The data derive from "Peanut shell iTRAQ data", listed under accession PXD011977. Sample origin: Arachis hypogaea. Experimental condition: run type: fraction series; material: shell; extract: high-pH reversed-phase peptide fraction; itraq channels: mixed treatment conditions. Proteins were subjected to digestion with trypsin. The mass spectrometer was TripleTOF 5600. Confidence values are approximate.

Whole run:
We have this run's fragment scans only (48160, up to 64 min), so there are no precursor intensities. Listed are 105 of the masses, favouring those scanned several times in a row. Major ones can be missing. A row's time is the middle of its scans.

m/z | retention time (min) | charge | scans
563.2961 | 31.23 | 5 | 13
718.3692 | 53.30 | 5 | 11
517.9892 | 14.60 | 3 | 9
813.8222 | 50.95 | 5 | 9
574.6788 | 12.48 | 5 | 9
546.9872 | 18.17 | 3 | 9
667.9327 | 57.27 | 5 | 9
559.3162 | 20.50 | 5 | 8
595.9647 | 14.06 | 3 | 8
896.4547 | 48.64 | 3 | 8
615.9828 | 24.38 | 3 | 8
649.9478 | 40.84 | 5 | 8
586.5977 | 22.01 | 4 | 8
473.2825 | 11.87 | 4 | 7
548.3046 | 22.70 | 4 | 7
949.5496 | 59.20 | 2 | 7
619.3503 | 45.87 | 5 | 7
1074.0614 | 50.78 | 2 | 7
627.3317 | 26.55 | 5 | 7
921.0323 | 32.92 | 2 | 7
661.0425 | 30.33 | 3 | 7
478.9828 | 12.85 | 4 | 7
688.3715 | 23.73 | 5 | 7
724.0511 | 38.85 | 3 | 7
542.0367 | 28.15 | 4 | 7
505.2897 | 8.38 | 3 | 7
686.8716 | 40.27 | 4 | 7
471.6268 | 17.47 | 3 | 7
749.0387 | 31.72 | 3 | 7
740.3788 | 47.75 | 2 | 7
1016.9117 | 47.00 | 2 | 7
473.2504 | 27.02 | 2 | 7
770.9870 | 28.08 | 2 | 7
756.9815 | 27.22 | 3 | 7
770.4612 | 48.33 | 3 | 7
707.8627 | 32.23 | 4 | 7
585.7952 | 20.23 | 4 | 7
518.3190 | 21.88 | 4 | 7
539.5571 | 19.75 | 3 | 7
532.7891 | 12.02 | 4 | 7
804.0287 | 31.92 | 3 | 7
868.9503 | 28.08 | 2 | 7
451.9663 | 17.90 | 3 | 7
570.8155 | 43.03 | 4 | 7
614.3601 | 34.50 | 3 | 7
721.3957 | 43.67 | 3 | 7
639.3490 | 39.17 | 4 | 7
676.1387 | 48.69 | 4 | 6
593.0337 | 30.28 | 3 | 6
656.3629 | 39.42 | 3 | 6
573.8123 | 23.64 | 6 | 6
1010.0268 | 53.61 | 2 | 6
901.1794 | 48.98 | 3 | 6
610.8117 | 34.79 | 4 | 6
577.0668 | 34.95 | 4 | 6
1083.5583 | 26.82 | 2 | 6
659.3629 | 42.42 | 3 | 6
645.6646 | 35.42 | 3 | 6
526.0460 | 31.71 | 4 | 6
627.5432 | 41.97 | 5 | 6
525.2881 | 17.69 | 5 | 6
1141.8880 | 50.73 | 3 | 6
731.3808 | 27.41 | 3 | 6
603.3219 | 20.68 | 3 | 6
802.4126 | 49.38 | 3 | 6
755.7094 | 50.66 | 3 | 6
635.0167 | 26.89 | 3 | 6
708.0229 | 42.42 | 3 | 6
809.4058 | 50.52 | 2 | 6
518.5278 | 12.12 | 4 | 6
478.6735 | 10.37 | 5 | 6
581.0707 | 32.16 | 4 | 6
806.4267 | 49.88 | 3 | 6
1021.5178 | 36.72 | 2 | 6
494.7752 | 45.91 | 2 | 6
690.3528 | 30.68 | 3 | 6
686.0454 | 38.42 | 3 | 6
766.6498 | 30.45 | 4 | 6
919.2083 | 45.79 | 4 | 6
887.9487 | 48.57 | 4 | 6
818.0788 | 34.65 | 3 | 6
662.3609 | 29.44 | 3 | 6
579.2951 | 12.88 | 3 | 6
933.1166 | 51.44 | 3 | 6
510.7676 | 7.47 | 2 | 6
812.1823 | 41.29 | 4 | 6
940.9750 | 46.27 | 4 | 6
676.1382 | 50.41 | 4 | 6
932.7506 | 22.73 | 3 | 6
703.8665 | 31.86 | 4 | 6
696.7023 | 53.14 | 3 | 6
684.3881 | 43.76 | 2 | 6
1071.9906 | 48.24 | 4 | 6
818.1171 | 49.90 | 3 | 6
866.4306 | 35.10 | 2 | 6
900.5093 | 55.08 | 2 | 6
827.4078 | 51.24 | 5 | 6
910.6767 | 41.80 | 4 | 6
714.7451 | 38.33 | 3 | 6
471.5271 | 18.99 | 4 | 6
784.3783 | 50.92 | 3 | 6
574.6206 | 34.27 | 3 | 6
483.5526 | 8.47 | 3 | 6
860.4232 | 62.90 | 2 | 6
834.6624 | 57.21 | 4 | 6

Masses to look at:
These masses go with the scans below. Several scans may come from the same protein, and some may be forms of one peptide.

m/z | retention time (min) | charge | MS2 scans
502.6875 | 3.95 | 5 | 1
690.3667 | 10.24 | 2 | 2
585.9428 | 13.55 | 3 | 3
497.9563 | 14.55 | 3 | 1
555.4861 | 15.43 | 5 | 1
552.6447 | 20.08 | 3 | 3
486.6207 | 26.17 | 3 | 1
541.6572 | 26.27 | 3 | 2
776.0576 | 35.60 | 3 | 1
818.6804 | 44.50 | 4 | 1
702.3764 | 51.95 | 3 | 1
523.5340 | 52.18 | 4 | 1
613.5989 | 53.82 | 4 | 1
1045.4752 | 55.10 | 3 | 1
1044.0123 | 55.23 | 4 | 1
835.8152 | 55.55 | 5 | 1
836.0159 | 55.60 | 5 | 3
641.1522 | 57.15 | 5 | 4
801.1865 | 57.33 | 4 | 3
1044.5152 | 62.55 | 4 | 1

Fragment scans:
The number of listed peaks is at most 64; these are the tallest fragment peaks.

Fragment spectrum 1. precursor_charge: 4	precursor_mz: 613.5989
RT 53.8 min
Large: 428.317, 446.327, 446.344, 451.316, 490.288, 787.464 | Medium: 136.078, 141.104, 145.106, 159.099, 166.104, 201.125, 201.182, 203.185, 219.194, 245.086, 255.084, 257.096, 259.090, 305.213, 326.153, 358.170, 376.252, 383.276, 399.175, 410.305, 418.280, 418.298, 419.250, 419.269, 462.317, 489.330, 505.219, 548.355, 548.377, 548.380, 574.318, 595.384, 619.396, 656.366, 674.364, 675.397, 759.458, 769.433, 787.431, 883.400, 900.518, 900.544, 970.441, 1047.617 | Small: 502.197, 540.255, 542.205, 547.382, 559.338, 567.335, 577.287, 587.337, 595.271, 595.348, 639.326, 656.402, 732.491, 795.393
Assignments: {"451.316": "y1", "548.377": "y2", "619.396": "y3", "732.491": "y4", "419.250": "b1", "490.288": "b2", "587.337": "b3", "674.364": "b4", "787.464": "b5", "900.544": "b6", "1047.617": "b7", "656.366": "b4-H2O", "305.213": "cleaved tag"}
Candidate: [+304.2054]-NAPSIIFIDEIDSIAPK[+304.2054]
How sure: 99%
Protein: Cell division cycle protein 48 (Ahy_A06g028577, A0A445CRD7)

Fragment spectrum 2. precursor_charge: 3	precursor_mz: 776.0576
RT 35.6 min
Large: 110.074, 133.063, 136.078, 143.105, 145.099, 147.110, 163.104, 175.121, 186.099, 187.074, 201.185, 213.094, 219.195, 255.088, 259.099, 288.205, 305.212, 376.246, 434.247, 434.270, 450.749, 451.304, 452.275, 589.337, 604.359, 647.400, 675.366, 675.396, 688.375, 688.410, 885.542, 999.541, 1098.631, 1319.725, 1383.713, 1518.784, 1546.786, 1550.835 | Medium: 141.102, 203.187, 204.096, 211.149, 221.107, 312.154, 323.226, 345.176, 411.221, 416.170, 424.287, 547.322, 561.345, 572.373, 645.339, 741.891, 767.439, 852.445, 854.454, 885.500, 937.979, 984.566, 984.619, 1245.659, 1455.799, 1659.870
Assignments: {"133.063": "y1", "204.096": "y2", "434.247": "b1", "604.359": "b3", "675.396": "b4", "885.542": "b6", "984.619": "b7", "1383.713": "b10", "1546.786": "b11", "1659.870": "b12", "937.979": "b15²⁺", "187.074": "y2-NH3", "1319.725": "b10-CH4SO", "647.400": "a4", "1518.784": "a11", "136.078": "Imm-Y", "305.212": "cleaved tag"}
Candidate: [+304.2054]-ELGAPIVM[+15.9949]HDYLTGGFTAN
How sure: 95%
Protein: Ribulose bisphosphate carboxylase large chain (rbcL, A0A191UJ50)

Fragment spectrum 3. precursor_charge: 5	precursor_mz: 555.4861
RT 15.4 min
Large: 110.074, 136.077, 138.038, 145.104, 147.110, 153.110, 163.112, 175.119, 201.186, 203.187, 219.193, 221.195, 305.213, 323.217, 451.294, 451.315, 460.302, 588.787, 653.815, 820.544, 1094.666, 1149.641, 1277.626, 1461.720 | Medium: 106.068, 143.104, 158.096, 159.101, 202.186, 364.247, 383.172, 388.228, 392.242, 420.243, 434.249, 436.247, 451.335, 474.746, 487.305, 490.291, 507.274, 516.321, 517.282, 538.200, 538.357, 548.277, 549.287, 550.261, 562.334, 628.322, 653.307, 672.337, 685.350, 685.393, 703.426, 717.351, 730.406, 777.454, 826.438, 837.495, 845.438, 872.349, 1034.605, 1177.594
Assignments: {"451.315": "y1", "820.544": "y5", "460.302": "y6²⁺", "1034.605": "y7", "1149.641": "y8", "434.249": "b1", "549.287": "b2", "474.746": "b5²⁺", "588.787": "b7²⁺", "653.307": "b8²⁺", "1461.720": "b10", "136.077": "Imm-Y", "305.213": "cleaved tag"}
Candidate: [+304.2054]-EDENRLDEVGYDDVGGVRK[+304.2054]
How sure: 90%
Protein: Cell division cycle protein 48 (Ahy_A06g028577, A0A445CRD7)

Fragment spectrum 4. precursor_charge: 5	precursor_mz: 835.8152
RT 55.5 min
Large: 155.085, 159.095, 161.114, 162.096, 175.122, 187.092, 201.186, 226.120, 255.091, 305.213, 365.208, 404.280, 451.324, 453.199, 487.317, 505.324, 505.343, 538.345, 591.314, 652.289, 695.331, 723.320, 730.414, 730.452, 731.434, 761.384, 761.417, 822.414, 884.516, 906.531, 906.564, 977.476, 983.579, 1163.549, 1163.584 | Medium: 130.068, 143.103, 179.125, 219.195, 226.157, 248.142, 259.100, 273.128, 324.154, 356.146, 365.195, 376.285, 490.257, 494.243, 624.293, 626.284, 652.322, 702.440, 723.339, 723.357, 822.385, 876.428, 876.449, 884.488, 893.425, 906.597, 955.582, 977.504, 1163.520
Assignments: {"175.122": "y1", "490.257": "y4", "591.314": "y5", "761.417": "y7", "876.449": "y8", "977.476": "y9", "1163.584": "y10", "404.280": "b1", "505.324": "b2", "730.452": "b4", "884.516": "b6", "983.579": "b7", "487.317": "b2-H2O", "376.285": "a1", "324.154": "int PPE", "356.146": "int PEE", "453.199": "int PPEE", "305.213": "cleaved tag"}
Candidate: [+304.2054]-VTPQPGVPPEEAGAAVAAESSTGTWTTIWTDGLTSLDR with an M+2 precursor
How sure: 90%
Protein: a variant or close relative of Ribulose bisphosphate carboxylase large chain (rbcL, A0A191UJ50)

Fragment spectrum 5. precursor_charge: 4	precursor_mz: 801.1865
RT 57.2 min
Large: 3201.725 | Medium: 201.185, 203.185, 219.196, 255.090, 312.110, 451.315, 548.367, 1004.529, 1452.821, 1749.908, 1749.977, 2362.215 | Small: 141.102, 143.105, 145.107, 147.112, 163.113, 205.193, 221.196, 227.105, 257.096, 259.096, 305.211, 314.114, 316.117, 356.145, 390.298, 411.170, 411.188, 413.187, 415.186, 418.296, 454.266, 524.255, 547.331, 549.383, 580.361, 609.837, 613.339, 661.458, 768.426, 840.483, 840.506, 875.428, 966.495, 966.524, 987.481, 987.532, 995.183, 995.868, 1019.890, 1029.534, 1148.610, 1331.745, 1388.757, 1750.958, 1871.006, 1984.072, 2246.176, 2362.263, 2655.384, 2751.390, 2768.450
Assignments: {"451.315": "y1", "580.361": "y2", "840.506": "y4", "1452.821": "y9", "1871.006": "y13", "1984.072": "y14", "2655.384": "y20", "418.296": "b1", "547.331": "b2", "1004.529": "b6", "609.837": "b8²⁺", "1331.745": "b9", "1388.757": "b10", "768.426": "b11²⁺", "1749.908": "b13", "2362.263": "b18", "2751.390": "b21", "1148.610": "y17-NH3²⁺", "987.481": "b6-NH3", "390.298": "a1", "3201.725": "prec", "305.211": "cleaved tag"}
Candidate: [+304.2054]-LEGERDITLGFVDLLRDDFIEK[+304.2054]
How sure: 99%
Protein: Ribulose bisphosphate carboxylase large chain (rbcL, A0A191UJ50)

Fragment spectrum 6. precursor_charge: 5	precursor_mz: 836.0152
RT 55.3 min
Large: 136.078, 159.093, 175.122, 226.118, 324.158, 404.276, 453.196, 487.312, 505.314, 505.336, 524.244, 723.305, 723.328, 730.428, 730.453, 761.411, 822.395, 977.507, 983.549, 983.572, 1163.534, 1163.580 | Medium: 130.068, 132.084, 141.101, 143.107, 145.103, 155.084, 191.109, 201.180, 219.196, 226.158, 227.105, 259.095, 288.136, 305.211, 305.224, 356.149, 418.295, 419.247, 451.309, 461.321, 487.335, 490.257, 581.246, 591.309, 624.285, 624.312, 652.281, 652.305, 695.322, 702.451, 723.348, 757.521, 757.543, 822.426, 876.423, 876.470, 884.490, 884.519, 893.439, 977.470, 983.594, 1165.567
Assignments: {"175.122": "y1", "490.257": "y4", "591.309": "y5", "761.411": "y7", "977.507": "y9", "1163.580": "y10", "404.276": "b1", "505.336": "b2", "730.428": "b4", "884.519": "b6", "983.572": "b7", "487.312": "b2-H2O", "453.196": "int PPEE", "159.093": "Imm-W", "305.211": "cleaved tag"}
Candidate: [+304.2054]-VTPQPGVPPEEAGAAVAAESSTGTWTTIWTDGLTSLDR with an M+3 precursor
How sure: 90%
Protein: a variant or close relative of Ribulose bisphosphate carboxylase large chain (rbcL, A0A191UJ50)

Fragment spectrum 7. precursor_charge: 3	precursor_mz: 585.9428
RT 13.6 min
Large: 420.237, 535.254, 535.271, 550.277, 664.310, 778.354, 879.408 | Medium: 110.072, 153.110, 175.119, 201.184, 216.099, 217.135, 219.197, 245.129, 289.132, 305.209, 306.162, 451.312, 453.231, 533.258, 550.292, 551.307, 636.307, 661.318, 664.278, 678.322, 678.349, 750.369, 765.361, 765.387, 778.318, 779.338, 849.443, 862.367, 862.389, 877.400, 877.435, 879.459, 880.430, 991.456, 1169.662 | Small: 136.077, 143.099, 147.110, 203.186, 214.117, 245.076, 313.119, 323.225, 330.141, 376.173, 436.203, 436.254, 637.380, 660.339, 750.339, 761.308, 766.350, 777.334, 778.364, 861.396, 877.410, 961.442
Assignments: {"175.119": "y1", "306.162": "y2", "453.231": "y3", "550.277": "y4", "678.349": "y5", "765.361": "y6", "879.408": "y7", "420.237": "b1", "535.271": "b2", "664.310": "b3", "778.354": "b4", "877.410": "b5", "991.456": "b6", "289.132": "y2-NH3", "436.203": "y3-NH3", "533.258": "y4-NH3", "661.318": "y5-NH3", "861.396": "y7-H2O", "862.389": "y7-NH3", "961.442": "y8-NH3", "636.307": "a3", "214.117": "int NV", "216.099": "int SQ", "217.135": "int PF-CO", "245.076": "int DE", "245.129": "int PF", "330.141": "int NSQ"}
Candidate: [+304.2054]-DDENVNSQPFMR
How sure: 99%
Protein: Ribulose bisphosphate carboxylase large chain (rbcL, A0A191UJ50)

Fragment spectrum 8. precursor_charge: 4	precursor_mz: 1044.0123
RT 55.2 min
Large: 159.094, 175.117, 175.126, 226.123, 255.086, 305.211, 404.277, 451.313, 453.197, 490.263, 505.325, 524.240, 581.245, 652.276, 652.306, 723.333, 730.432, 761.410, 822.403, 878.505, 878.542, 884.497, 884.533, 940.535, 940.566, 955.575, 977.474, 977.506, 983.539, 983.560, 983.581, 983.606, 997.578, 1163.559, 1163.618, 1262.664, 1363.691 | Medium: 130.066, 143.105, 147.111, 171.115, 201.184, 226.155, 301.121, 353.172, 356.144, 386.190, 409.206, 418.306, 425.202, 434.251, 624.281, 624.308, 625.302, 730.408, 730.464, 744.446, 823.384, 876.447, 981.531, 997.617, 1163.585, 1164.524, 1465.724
Assignments: {"175.117": "y1", "490.263": "y4", "761.410": "y7", "876.447": "y8", "977.474": "y9", "1163.559": "y10", "404.277": "b1", "505.325": "b2", "730.432": "b4", "884.497": "b6", "983.581": "b7", "955.575": "a7", "356.144": "int PEE", "453.197": "int PPEE", "159.094": "Imm-W", "305.211": "cleaved tag"}
Candidate: [+304.2054]-VTPQPGVPPEEAGAAVAAESSTGTWTTIWTDGLTSLDR
How sure: 90%
Protein: a variant or close relative of Ribulose bisphosphate carboxylase large chain (rbcL, A0A191UJ50)

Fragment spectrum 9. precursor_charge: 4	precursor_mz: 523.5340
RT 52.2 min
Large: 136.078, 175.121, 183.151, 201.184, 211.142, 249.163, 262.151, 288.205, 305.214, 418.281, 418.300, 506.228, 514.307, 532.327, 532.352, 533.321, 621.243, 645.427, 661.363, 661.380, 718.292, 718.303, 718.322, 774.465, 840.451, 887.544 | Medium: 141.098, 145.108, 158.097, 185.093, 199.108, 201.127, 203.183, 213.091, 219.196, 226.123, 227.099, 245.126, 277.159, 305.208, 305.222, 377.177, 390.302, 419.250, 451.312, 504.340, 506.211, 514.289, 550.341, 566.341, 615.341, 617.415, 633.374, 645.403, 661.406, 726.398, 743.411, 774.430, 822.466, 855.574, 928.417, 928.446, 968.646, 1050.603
Assignments: {"175.121": "y1", "262.151": "y2", "377.177": "y3", "506.228": "y4", "621.243": "y5", "718.303": "y6", "928.446": "y8", "418.300": "b1", "533.321": "b2", "661.380": "b3", "774.465": "b4", "887.544": "b5", "1050.603": "b6", "245.126": "y2-NH3", "390.302": "a1", "136.078": "Imm-Y", "305.214": "cleaved tag"}
Candidate: [+304.2054]-LDQLIYIPLPDEDSR
How sure: 99%
Protein: Cell division cycle protein 48 (Ahy_A06g028577, A0A445CRD7)

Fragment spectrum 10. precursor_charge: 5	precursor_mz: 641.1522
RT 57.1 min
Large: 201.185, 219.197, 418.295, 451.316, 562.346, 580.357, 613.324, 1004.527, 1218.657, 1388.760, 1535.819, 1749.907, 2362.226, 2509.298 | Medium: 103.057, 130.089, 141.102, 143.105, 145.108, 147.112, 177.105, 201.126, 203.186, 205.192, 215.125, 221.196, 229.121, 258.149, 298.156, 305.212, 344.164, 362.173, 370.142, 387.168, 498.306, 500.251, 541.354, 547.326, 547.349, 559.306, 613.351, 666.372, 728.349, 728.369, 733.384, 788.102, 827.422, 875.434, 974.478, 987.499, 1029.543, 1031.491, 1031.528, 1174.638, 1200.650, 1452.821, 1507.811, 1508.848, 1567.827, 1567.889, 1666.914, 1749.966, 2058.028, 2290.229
Same neutral mass as scan 5, in a different charge state and at about the same time. Shared peaks include scan 5's b1, b6, b10, b13, b18, y1, y2 and y9.
Assignments: {"451.316": "y1", "580.357": "y2", "1452.821": "y9", "1567.889": "y10", "1666.914": "y11", "418.295": "b1", "547.349": "b2", "733.384": "b4", "1004.527": "b6", "559.306": "b7²⁺", "1218.657": "b8", "666.372": "b9²⁺", "1388.760": "b10", "1535.819": "b11", "1749.907": "b13", "2362.226": "b18", "788.102": "b18³⁺", "2509.298": "b19", "562.346": "y2-H2O", "987.499": "b6-NH3", "1200.650": "b8-H2O", "305.212": "cleaved tag"}
Candidate: [+304.2054]-LEGERDITLGFVDLLRDDFIEK[+304.2054]
How sure: 99%
Protein: Ribulose bisphosphate carboxylase large chain (rbcL, A0A191UJ50)

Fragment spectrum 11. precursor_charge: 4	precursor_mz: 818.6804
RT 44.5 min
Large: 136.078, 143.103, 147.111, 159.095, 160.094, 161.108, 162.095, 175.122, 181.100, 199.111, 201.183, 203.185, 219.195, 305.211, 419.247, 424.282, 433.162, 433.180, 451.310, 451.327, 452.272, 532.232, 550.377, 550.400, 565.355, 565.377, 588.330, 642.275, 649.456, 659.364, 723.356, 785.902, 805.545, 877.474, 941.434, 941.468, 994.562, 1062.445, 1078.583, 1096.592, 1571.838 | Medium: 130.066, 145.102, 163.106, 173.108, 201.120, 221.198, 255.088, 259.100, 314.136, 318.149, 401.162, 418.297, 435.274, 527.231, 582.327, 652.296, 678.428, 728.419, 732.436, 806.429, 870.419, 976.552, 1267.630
Assignments: {"451.310": "y1", "1096.592": "y7", "452.272": "b1", "565.355": "b2", "1078.583": "y7-H2O", "424.282": "a1", "305.211": "cleaved tag"}
Candidate: [+304.2054]-FLLQSTVVNPNTDVDDLPADTFNK[+304.2054]
How sure: 60%
Protein: MSP domain-containing protein (Ahy_Scaffold1g107075, A0A444WUC5), if the peptide is right

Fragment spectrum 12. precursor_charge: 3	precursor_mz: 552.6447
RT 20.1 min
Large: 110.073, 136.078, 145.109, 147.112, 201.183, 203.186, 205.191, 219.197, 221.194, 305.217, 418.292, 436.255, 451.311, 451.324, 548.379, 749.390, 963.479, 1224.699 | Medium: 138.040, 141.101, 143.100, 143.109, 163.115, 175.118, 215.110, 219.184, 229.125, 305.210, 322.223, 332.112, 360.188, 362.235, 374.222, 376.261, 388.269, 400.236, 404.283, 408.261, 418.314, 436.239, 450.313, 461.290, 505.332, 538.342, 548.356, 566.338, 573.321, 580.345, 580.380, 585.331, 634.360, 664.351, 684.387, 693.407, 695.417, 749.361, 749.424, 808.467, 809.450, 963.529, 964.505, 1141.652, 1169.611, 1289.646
Assignments: {"451.324": "y1", "580.345": "y2", "808.467": "y4", "418.292": "b1", "505.332": "b2", "634.360": "b3", "749.390": "b4", "963.479": "b6", "305.210": "cleaved tag"}
Candidate: [+304.2054]-LSEDVDLEK[+304.2054]
How sure: 90%
Protein: Cell division cycle protein 48 (Ahy_A06g028577, A0A445CRD7)

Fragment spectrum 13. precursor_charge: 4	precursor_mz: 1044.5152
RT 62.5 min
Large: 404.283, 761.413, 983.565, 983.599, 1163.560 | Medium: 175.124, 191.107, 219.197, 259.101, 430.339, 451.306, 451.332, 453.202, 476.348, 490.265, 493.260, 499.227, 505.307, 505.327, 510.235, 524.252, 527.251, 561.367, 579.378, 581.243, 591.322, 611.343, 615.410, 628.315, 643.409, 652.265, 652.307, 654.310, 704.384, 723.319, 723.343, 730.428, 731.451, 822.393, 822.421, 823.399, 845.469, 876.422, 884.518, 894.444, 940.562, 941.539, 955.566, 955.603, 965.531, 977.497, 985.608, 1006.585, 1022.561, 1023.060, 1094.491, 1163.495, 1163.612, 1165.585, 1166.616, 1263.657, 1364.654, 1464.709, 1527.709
Assignments: {"490.265": "y4", "704.384": "y6", "761.413": "y7", "977.497": "y9", "1163.560": "y10", "404.283": "b1", "505.327": "b2", "730.428": "b4", "884.518": "b6", "983.599": "b7"}
Candidate: [+304.2054]-VTPQPGVPPEEAGAAVAAESSTGTWTTIWTDGLTSLDR with an M+2 precursor
How sure: 90%
Protein: a variant or close relative of Ribulose bisphosphate carboxylase large chain (rbcL, A0A191UJ50)

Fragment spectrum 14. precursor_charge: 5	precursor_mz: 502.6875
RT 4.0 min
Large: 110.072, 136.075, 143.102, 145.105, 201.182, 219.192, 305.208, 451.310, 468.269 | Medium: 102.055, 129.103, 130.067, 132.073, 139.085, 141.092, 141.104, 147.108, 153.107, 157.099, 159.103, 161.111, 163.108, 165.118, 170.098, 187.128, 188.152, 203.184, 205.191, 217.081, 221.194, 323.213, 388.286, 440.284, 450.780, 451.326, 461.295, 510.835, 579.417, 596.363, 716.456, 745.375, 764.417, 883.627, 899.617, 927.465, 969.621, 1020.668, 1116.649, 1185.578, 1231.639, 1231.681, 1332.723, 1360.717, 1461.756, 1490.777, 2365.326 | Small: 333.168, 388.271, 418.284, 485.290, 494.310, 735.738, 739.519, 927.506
Assignments: {"451.326": "y1", "883.627": "y2", "1020.668": "y3", "510.835": "y3²⁺", "468.269": "b1", "494.310": "b3²⁺", "1116.649": "b4", "1231.681": "b5", "1360.717": "b6", "745.375": "b7²⁺", "440.284": "a1", "1332.723": "a6", "102.055": "Imm-E", "110.072": "Imm-H", "136.075": "Imm-Y"}
Candidate: [+304.2054]-YK[+304.2054]SEDEEHK[+304.2054]K[+304.2054]
How sure: 99%
Protein: Heat shock cognate 70 kDa protein (Ahy_B06g081994, A0A444YMG7)

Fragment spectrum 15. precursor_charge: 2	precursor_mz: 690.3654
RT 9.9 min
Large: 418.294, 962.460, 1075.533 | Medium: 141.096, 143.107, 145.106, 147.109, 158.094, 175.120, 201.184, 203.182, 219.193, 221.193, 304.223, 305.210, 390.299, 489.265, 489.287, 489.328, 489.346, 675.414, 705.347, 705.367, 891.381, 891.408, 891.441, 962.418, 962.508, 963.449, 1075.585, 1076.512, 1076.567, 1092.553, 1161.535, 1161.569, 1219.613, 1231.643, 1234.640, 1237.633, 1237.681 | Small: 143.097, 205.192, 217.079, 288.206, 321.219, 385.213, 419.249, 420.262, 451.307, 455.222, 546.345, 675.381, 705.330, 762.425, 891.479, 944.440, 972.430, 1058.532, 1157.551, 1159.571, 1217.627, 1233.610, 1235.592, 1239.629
Assignments: {"175.120": "y1", "288.206": "y2", "489.287": "y4", "705.347": "y6", "891.408": "y8", "962.460": "y9", "418.294": "b1", "489.328": "b2", "546.345": "b3", "762.425": "b5", "891.479": "b6", "1092.553": "b8", "158.094": "y1-NH3", "385.213": "y3-NH3", "944.440": "y9-H2O", "1075.533": "b8-NH3", "390.299": "a1"}
Candidate: [+304.2054]-LAGESESNLR
How sure: 99%
Protein: Cell division cycle protein 48 (Ahy_A06g028577, A0A445CRD7)

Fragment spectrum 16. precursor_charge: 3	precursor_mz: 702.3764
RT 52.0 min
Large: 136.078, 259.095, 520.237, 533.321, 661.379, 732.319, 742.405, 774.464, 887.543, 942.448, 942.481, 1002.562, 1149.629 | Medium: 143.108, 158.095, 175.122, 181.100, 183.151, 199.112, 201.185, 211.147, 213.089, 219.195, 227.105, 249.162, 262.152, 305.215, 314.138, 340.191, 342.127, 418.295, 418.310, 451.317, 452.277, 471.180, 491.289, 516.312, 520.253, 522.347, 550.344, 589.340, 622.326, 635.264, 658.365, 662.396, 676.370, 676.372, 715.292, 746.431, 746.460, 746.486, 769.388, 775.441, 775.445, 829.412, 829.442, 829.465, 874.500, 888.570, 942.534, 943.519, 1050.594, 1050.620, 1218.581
Assignments: {"175.122": "y1", "262.152": "y2", "520.237": "y4", "635.264": "y5", "732.319": "y6", "942.448": "y8", "1218.581": "y10", "418.295": "b1", "533.321": "b2", "661.379": "b3", "774.464": "b4", "887.543": "b5", "1050.620": "b6", "158.095": "y1-NH3", "715.292": "y6-NH3", "342.127": "int PDE", "136.078": "Imm-Y"}
Candidate: [+304.2054]-LDQLIYIPLPDEESR
How sure: 99%
Protein: a variant or close relative of Cell division cycle protein 48 (Ahy_A06g028577, A0A445CRD7)

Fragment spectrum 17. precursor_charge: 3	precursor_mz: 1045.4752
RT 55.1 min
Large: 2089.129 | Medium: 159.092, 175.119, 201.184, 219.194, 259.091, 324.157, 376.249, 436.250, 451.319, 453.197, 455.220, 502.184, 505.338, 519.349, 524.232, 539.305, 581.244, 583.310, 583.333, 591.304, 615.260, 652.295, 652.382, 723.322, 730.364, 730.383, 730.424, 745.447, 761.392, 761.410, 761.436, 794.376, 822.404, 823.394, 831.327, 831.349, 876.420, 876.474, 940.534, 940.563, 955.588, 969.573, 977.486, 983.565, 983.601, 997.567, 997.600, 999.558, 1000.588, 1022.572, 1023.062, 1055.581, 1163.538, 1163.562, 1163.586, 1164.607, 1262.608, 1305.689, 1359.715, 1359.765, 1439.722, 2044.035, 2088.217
Assignments: none
Candidate: no reliable match

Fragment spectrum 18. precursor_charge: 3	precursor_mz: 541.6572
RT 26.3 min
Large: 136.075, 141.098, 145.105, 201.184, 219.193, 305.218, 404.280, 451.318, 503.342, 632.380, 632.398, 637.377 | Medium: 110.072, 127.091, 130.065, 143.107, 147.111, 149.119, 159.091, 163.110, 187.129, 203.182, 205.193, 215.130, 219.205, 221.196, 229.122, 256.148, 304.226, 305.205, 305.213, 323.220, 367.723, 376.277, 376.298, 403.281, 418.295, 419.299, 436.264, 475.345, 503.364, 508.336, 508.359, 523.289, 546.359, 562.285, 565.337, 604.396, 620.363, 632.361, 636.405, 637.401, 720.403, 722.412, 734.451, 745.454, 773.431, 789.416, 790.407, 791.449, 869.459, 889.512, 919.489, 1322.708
Assignments: {"451.318": "y1", "637.401": "y2", "734.451": "y3", "367.723": "y3²⁺", "404.280": "b1", "503.342": "b2", "632.398": "b3", "620.363": "y2-NH3", "604.396": "a3", "159.091": "Imm-W", "305.213": "cleaved tag"}
Candidate: [+304.2054]-VVEISGPWK[+304.2054]
How sure: 99%
Protein: SHSP domain-containing protein (Ahy_B08g093129, A0A444Y5B8)

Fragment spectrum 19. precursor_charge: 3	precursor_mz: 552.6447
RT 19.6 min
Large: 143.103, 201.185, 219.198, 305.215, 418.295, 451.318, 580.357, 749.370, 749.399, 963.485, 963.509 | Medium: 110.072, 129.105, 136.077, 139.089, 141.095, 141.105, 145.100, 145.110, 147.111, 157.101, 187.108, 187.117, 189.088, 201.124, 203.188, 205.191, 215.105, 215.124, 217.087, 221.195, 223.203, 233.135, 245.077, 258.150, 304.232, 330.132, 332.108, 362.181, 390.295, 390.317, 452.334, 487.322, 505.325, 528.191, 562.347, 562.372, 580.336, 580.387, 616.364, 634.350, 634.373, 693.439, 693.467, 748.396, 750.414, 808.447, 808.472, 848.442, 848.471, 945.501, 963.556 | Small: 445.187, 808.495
Same precursor as scan 12 and at about the same time. The peaks in common include that scan's b1, b2, b3, b4, b6, y1, y2 and y4.
Assignments: {"451.318": "y1", "580.357": "y2", "693.439": "y3", "808.472": "y4", "418.295": "b1", "505.325": "b2", "634.373": "b3", "749.399": "b4", "848.471": "b5", "963.485": "b6", "562.347": "y2-H2O", "487.322": "b2-H2O", "616.364": "b3-H2O", "945.501": "b6-H2O", "390.295": "a1", "245.077": "int ED", "332.108": "int SED", "305.215": "cleaved tag"}
Candidate: [+304.2054]-LSEDVDLEK[+304.2054]
How sure: 99%
Protein: Cell division cycle protein 48 (Ahy_A06g028577, A0A445CRD7)

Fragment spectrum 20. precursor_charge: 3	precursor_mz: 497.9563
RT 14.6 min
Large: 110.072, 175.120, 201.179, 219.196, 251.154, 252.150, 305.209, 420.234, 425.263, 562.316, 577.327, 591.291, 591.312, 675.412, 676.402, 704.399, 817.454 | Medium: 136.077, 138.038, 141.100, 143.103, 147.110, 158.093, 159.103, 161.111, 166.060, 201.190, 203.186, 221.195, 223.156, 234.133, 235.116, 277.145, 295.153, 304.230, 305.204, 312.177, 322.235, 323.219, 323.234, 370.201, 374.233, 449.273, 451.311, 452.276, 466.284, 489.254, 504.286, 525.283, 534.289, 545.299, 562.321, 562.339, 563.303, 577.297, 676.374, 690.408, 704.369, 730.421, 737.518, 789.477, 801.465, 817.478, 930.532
Assignments: {"175.120": "y1", "312.177": "y2", "425.263": "y3", "562.321": "y4", "675.412": "y5", "420.234": "b1", "534.289": "b2", "591.312": "b3", "704.399": "b4", "817.478": "b5", "158.093": "y1-NH3", "295.153": "y2-NH3", "545.299": "y4-NH3", "563.303": "a3", "789.477": "a5", "110.072": "Imm-H"}
Candidate: [+304.2054]-DNGLLLHIHR
How sure: 99%
Protein: Ribulose bisphosphate carboxylase large chain (rbcL, A0A191UJ50)
Likely interfering peptide: [+304.2054]-SGQIALNSIQR [z=3] - b3 577.327, b4 690.408, y6 730.421, y7 801.465

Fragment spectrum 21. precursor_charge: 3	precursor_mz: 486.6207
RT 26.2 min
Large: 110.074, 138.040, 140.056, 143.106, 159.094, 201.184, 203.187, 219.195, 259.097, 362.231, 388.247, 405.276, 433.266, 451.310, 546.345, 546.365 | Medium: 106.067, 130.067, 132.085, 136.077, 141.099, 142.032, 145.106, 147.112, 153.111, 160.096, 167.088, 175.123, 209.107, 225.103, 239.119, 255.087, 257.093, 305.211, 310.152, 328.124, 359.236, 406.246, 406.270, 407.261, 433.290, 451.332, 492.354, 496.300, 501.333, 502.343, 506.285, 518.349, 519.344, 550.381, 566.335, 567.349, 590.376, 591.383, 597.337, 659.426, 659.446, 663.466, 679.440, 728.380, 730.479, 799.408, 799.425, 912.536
Assignments: {"359.236": "y3", "496.300": "y4", "597.337": "y5", "728.380": "y6", "799.425": "y7", "362.231": "b1", "433.266": "b2", "546.365": "b3", "659.446": "b4", "730.479": "b5", "405.276": "a2", "310.152": "int THA", "110.074": "Imm-H", "305.211": "cleaved tag"}
Candidate: [+304.2054]-GAILAMTHALR
How sure: 99%
Protein: beta-ketoacyl-[acyl-carrier-protein] synthase I (Ahy_B02g058905, A0A445AFP6)

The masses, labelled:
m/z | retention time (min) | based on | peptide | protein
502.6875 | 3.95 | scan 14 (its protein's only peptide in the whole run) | [+304.2054]-YK[+304.2054]SEDEEHK[+304.2054]K[+304.2054] | Heat shock cognate 70 kDa protein (A0A444YMG7) (rests on one peptide)
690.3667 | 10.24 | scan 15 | [+304.2054]-LAGESESNLR | Cell division cycle protein 48 (A0A445CRD7)
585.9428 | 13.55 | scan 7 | [+304.2054]-DDENVNSQPFMR | rbcL
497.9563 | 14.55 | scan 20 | [+304.2054]-DNGLLLHIHR | rbcL
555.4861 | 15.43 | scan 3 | [+304.2054]-EDENRLDEVGYDDVGGVRK[+304.2054] | Cell division cycle protein 48 (A0A445CRD7)
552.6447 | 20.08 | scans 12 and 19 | [+304.2054]-LSEDVDLEK[+304.2054] | Cell division cycle protein 48 (A0A445CRD7)
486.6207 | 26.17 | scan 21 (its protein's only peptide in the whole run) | [+304.2054]-GAILAMTHALR | beta-ketoacyl-[acyl-carrier-protein] synthase I (A0A445AFP6) (rests on one peptide)
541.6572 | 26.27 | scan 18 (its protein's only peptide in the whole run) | [+304.2054]-VVEISGPWK[+304.2054] | SHSP domain-containing protein (A0A444Y5B8) (rests on one peptide)
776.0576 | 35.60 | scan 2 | [+304.2054]-ELGAPIVM[+15.9949]HDYLTGGFTAN | rbcL
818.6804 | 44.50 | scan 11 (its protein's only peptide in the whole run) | [+304.2054]-FLLQSTVVNPNTDVDDLPADTFNK[+304.2054] (uncertain) | MSP domain-containing protein (A0A444WUC5), if the peptide is right (rests on one peptide)
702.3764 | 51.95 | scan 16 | [+304.2054]-LDQLIYIPLPDEESR | a variant or close relative of Cell division cycle protein 48 (A0A445CRD7)
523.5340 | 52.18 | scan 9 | [+304.2054]-LDQLIYIPLPDEDSR | Cell division cycle protein 48 (A0A445CRD7)
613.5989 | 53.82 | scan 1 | [+304.2054]-NAPSIIFIDEIDSIAPK[+304.2054] | Cell division cycle protein 48 (A0A445CRD7)
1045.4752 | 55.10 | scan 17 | unknown | -
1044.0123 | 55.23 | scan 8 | [+304.2054]-VTPQPGVPPEEAGAAVAAESSTGTWTTIWTDGLTSLDR | a variant or close relative of rbcL
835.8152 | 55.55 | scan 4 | [+304.2054]-VTPQPGVPPEEAGAAVAAESSTGTWTTIWTDGLTSLDR with an M+2 precursor | a variant or close relative of rbcL
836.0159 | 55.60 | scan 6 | [+304.2054]-VTPQPGVPPEEAGAAVAAESSTGTWTTIWTDGLTSLDR with an M+3 precursor | a variant or close relative of rbcL
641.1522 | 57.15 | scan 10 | [+304.2054]-LEGERDITLGFVDLLRDDFIEK[+304.2054] | rbcL
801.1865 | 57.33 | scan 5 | [+304.2054]-LEGERDITLGFVDLLRDDFIEK[+304.2054] | rbcL
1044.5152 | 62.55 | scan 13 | [+304.2054]-VTPQPGVPPEEAGAAVAAESSTGTWTTIWTDGLTSLDR with an M+2 precursor | a variant or close relative of rbcL

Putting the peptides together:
- Scans 1, 3, 9, 12, 15, 16 and 19: 6 peptides of Cell division cycle protein 48 (Ahy_A06g028577, A0A445CRD7) or of its close relatives.
- Scans 2, 4, 5, 6, 7, 8, 10, 13 and 20: 5 peptides of Ribulose bisphosphate carboxylase large chain (rbcL, A0A191UJ50) or of its close relatives.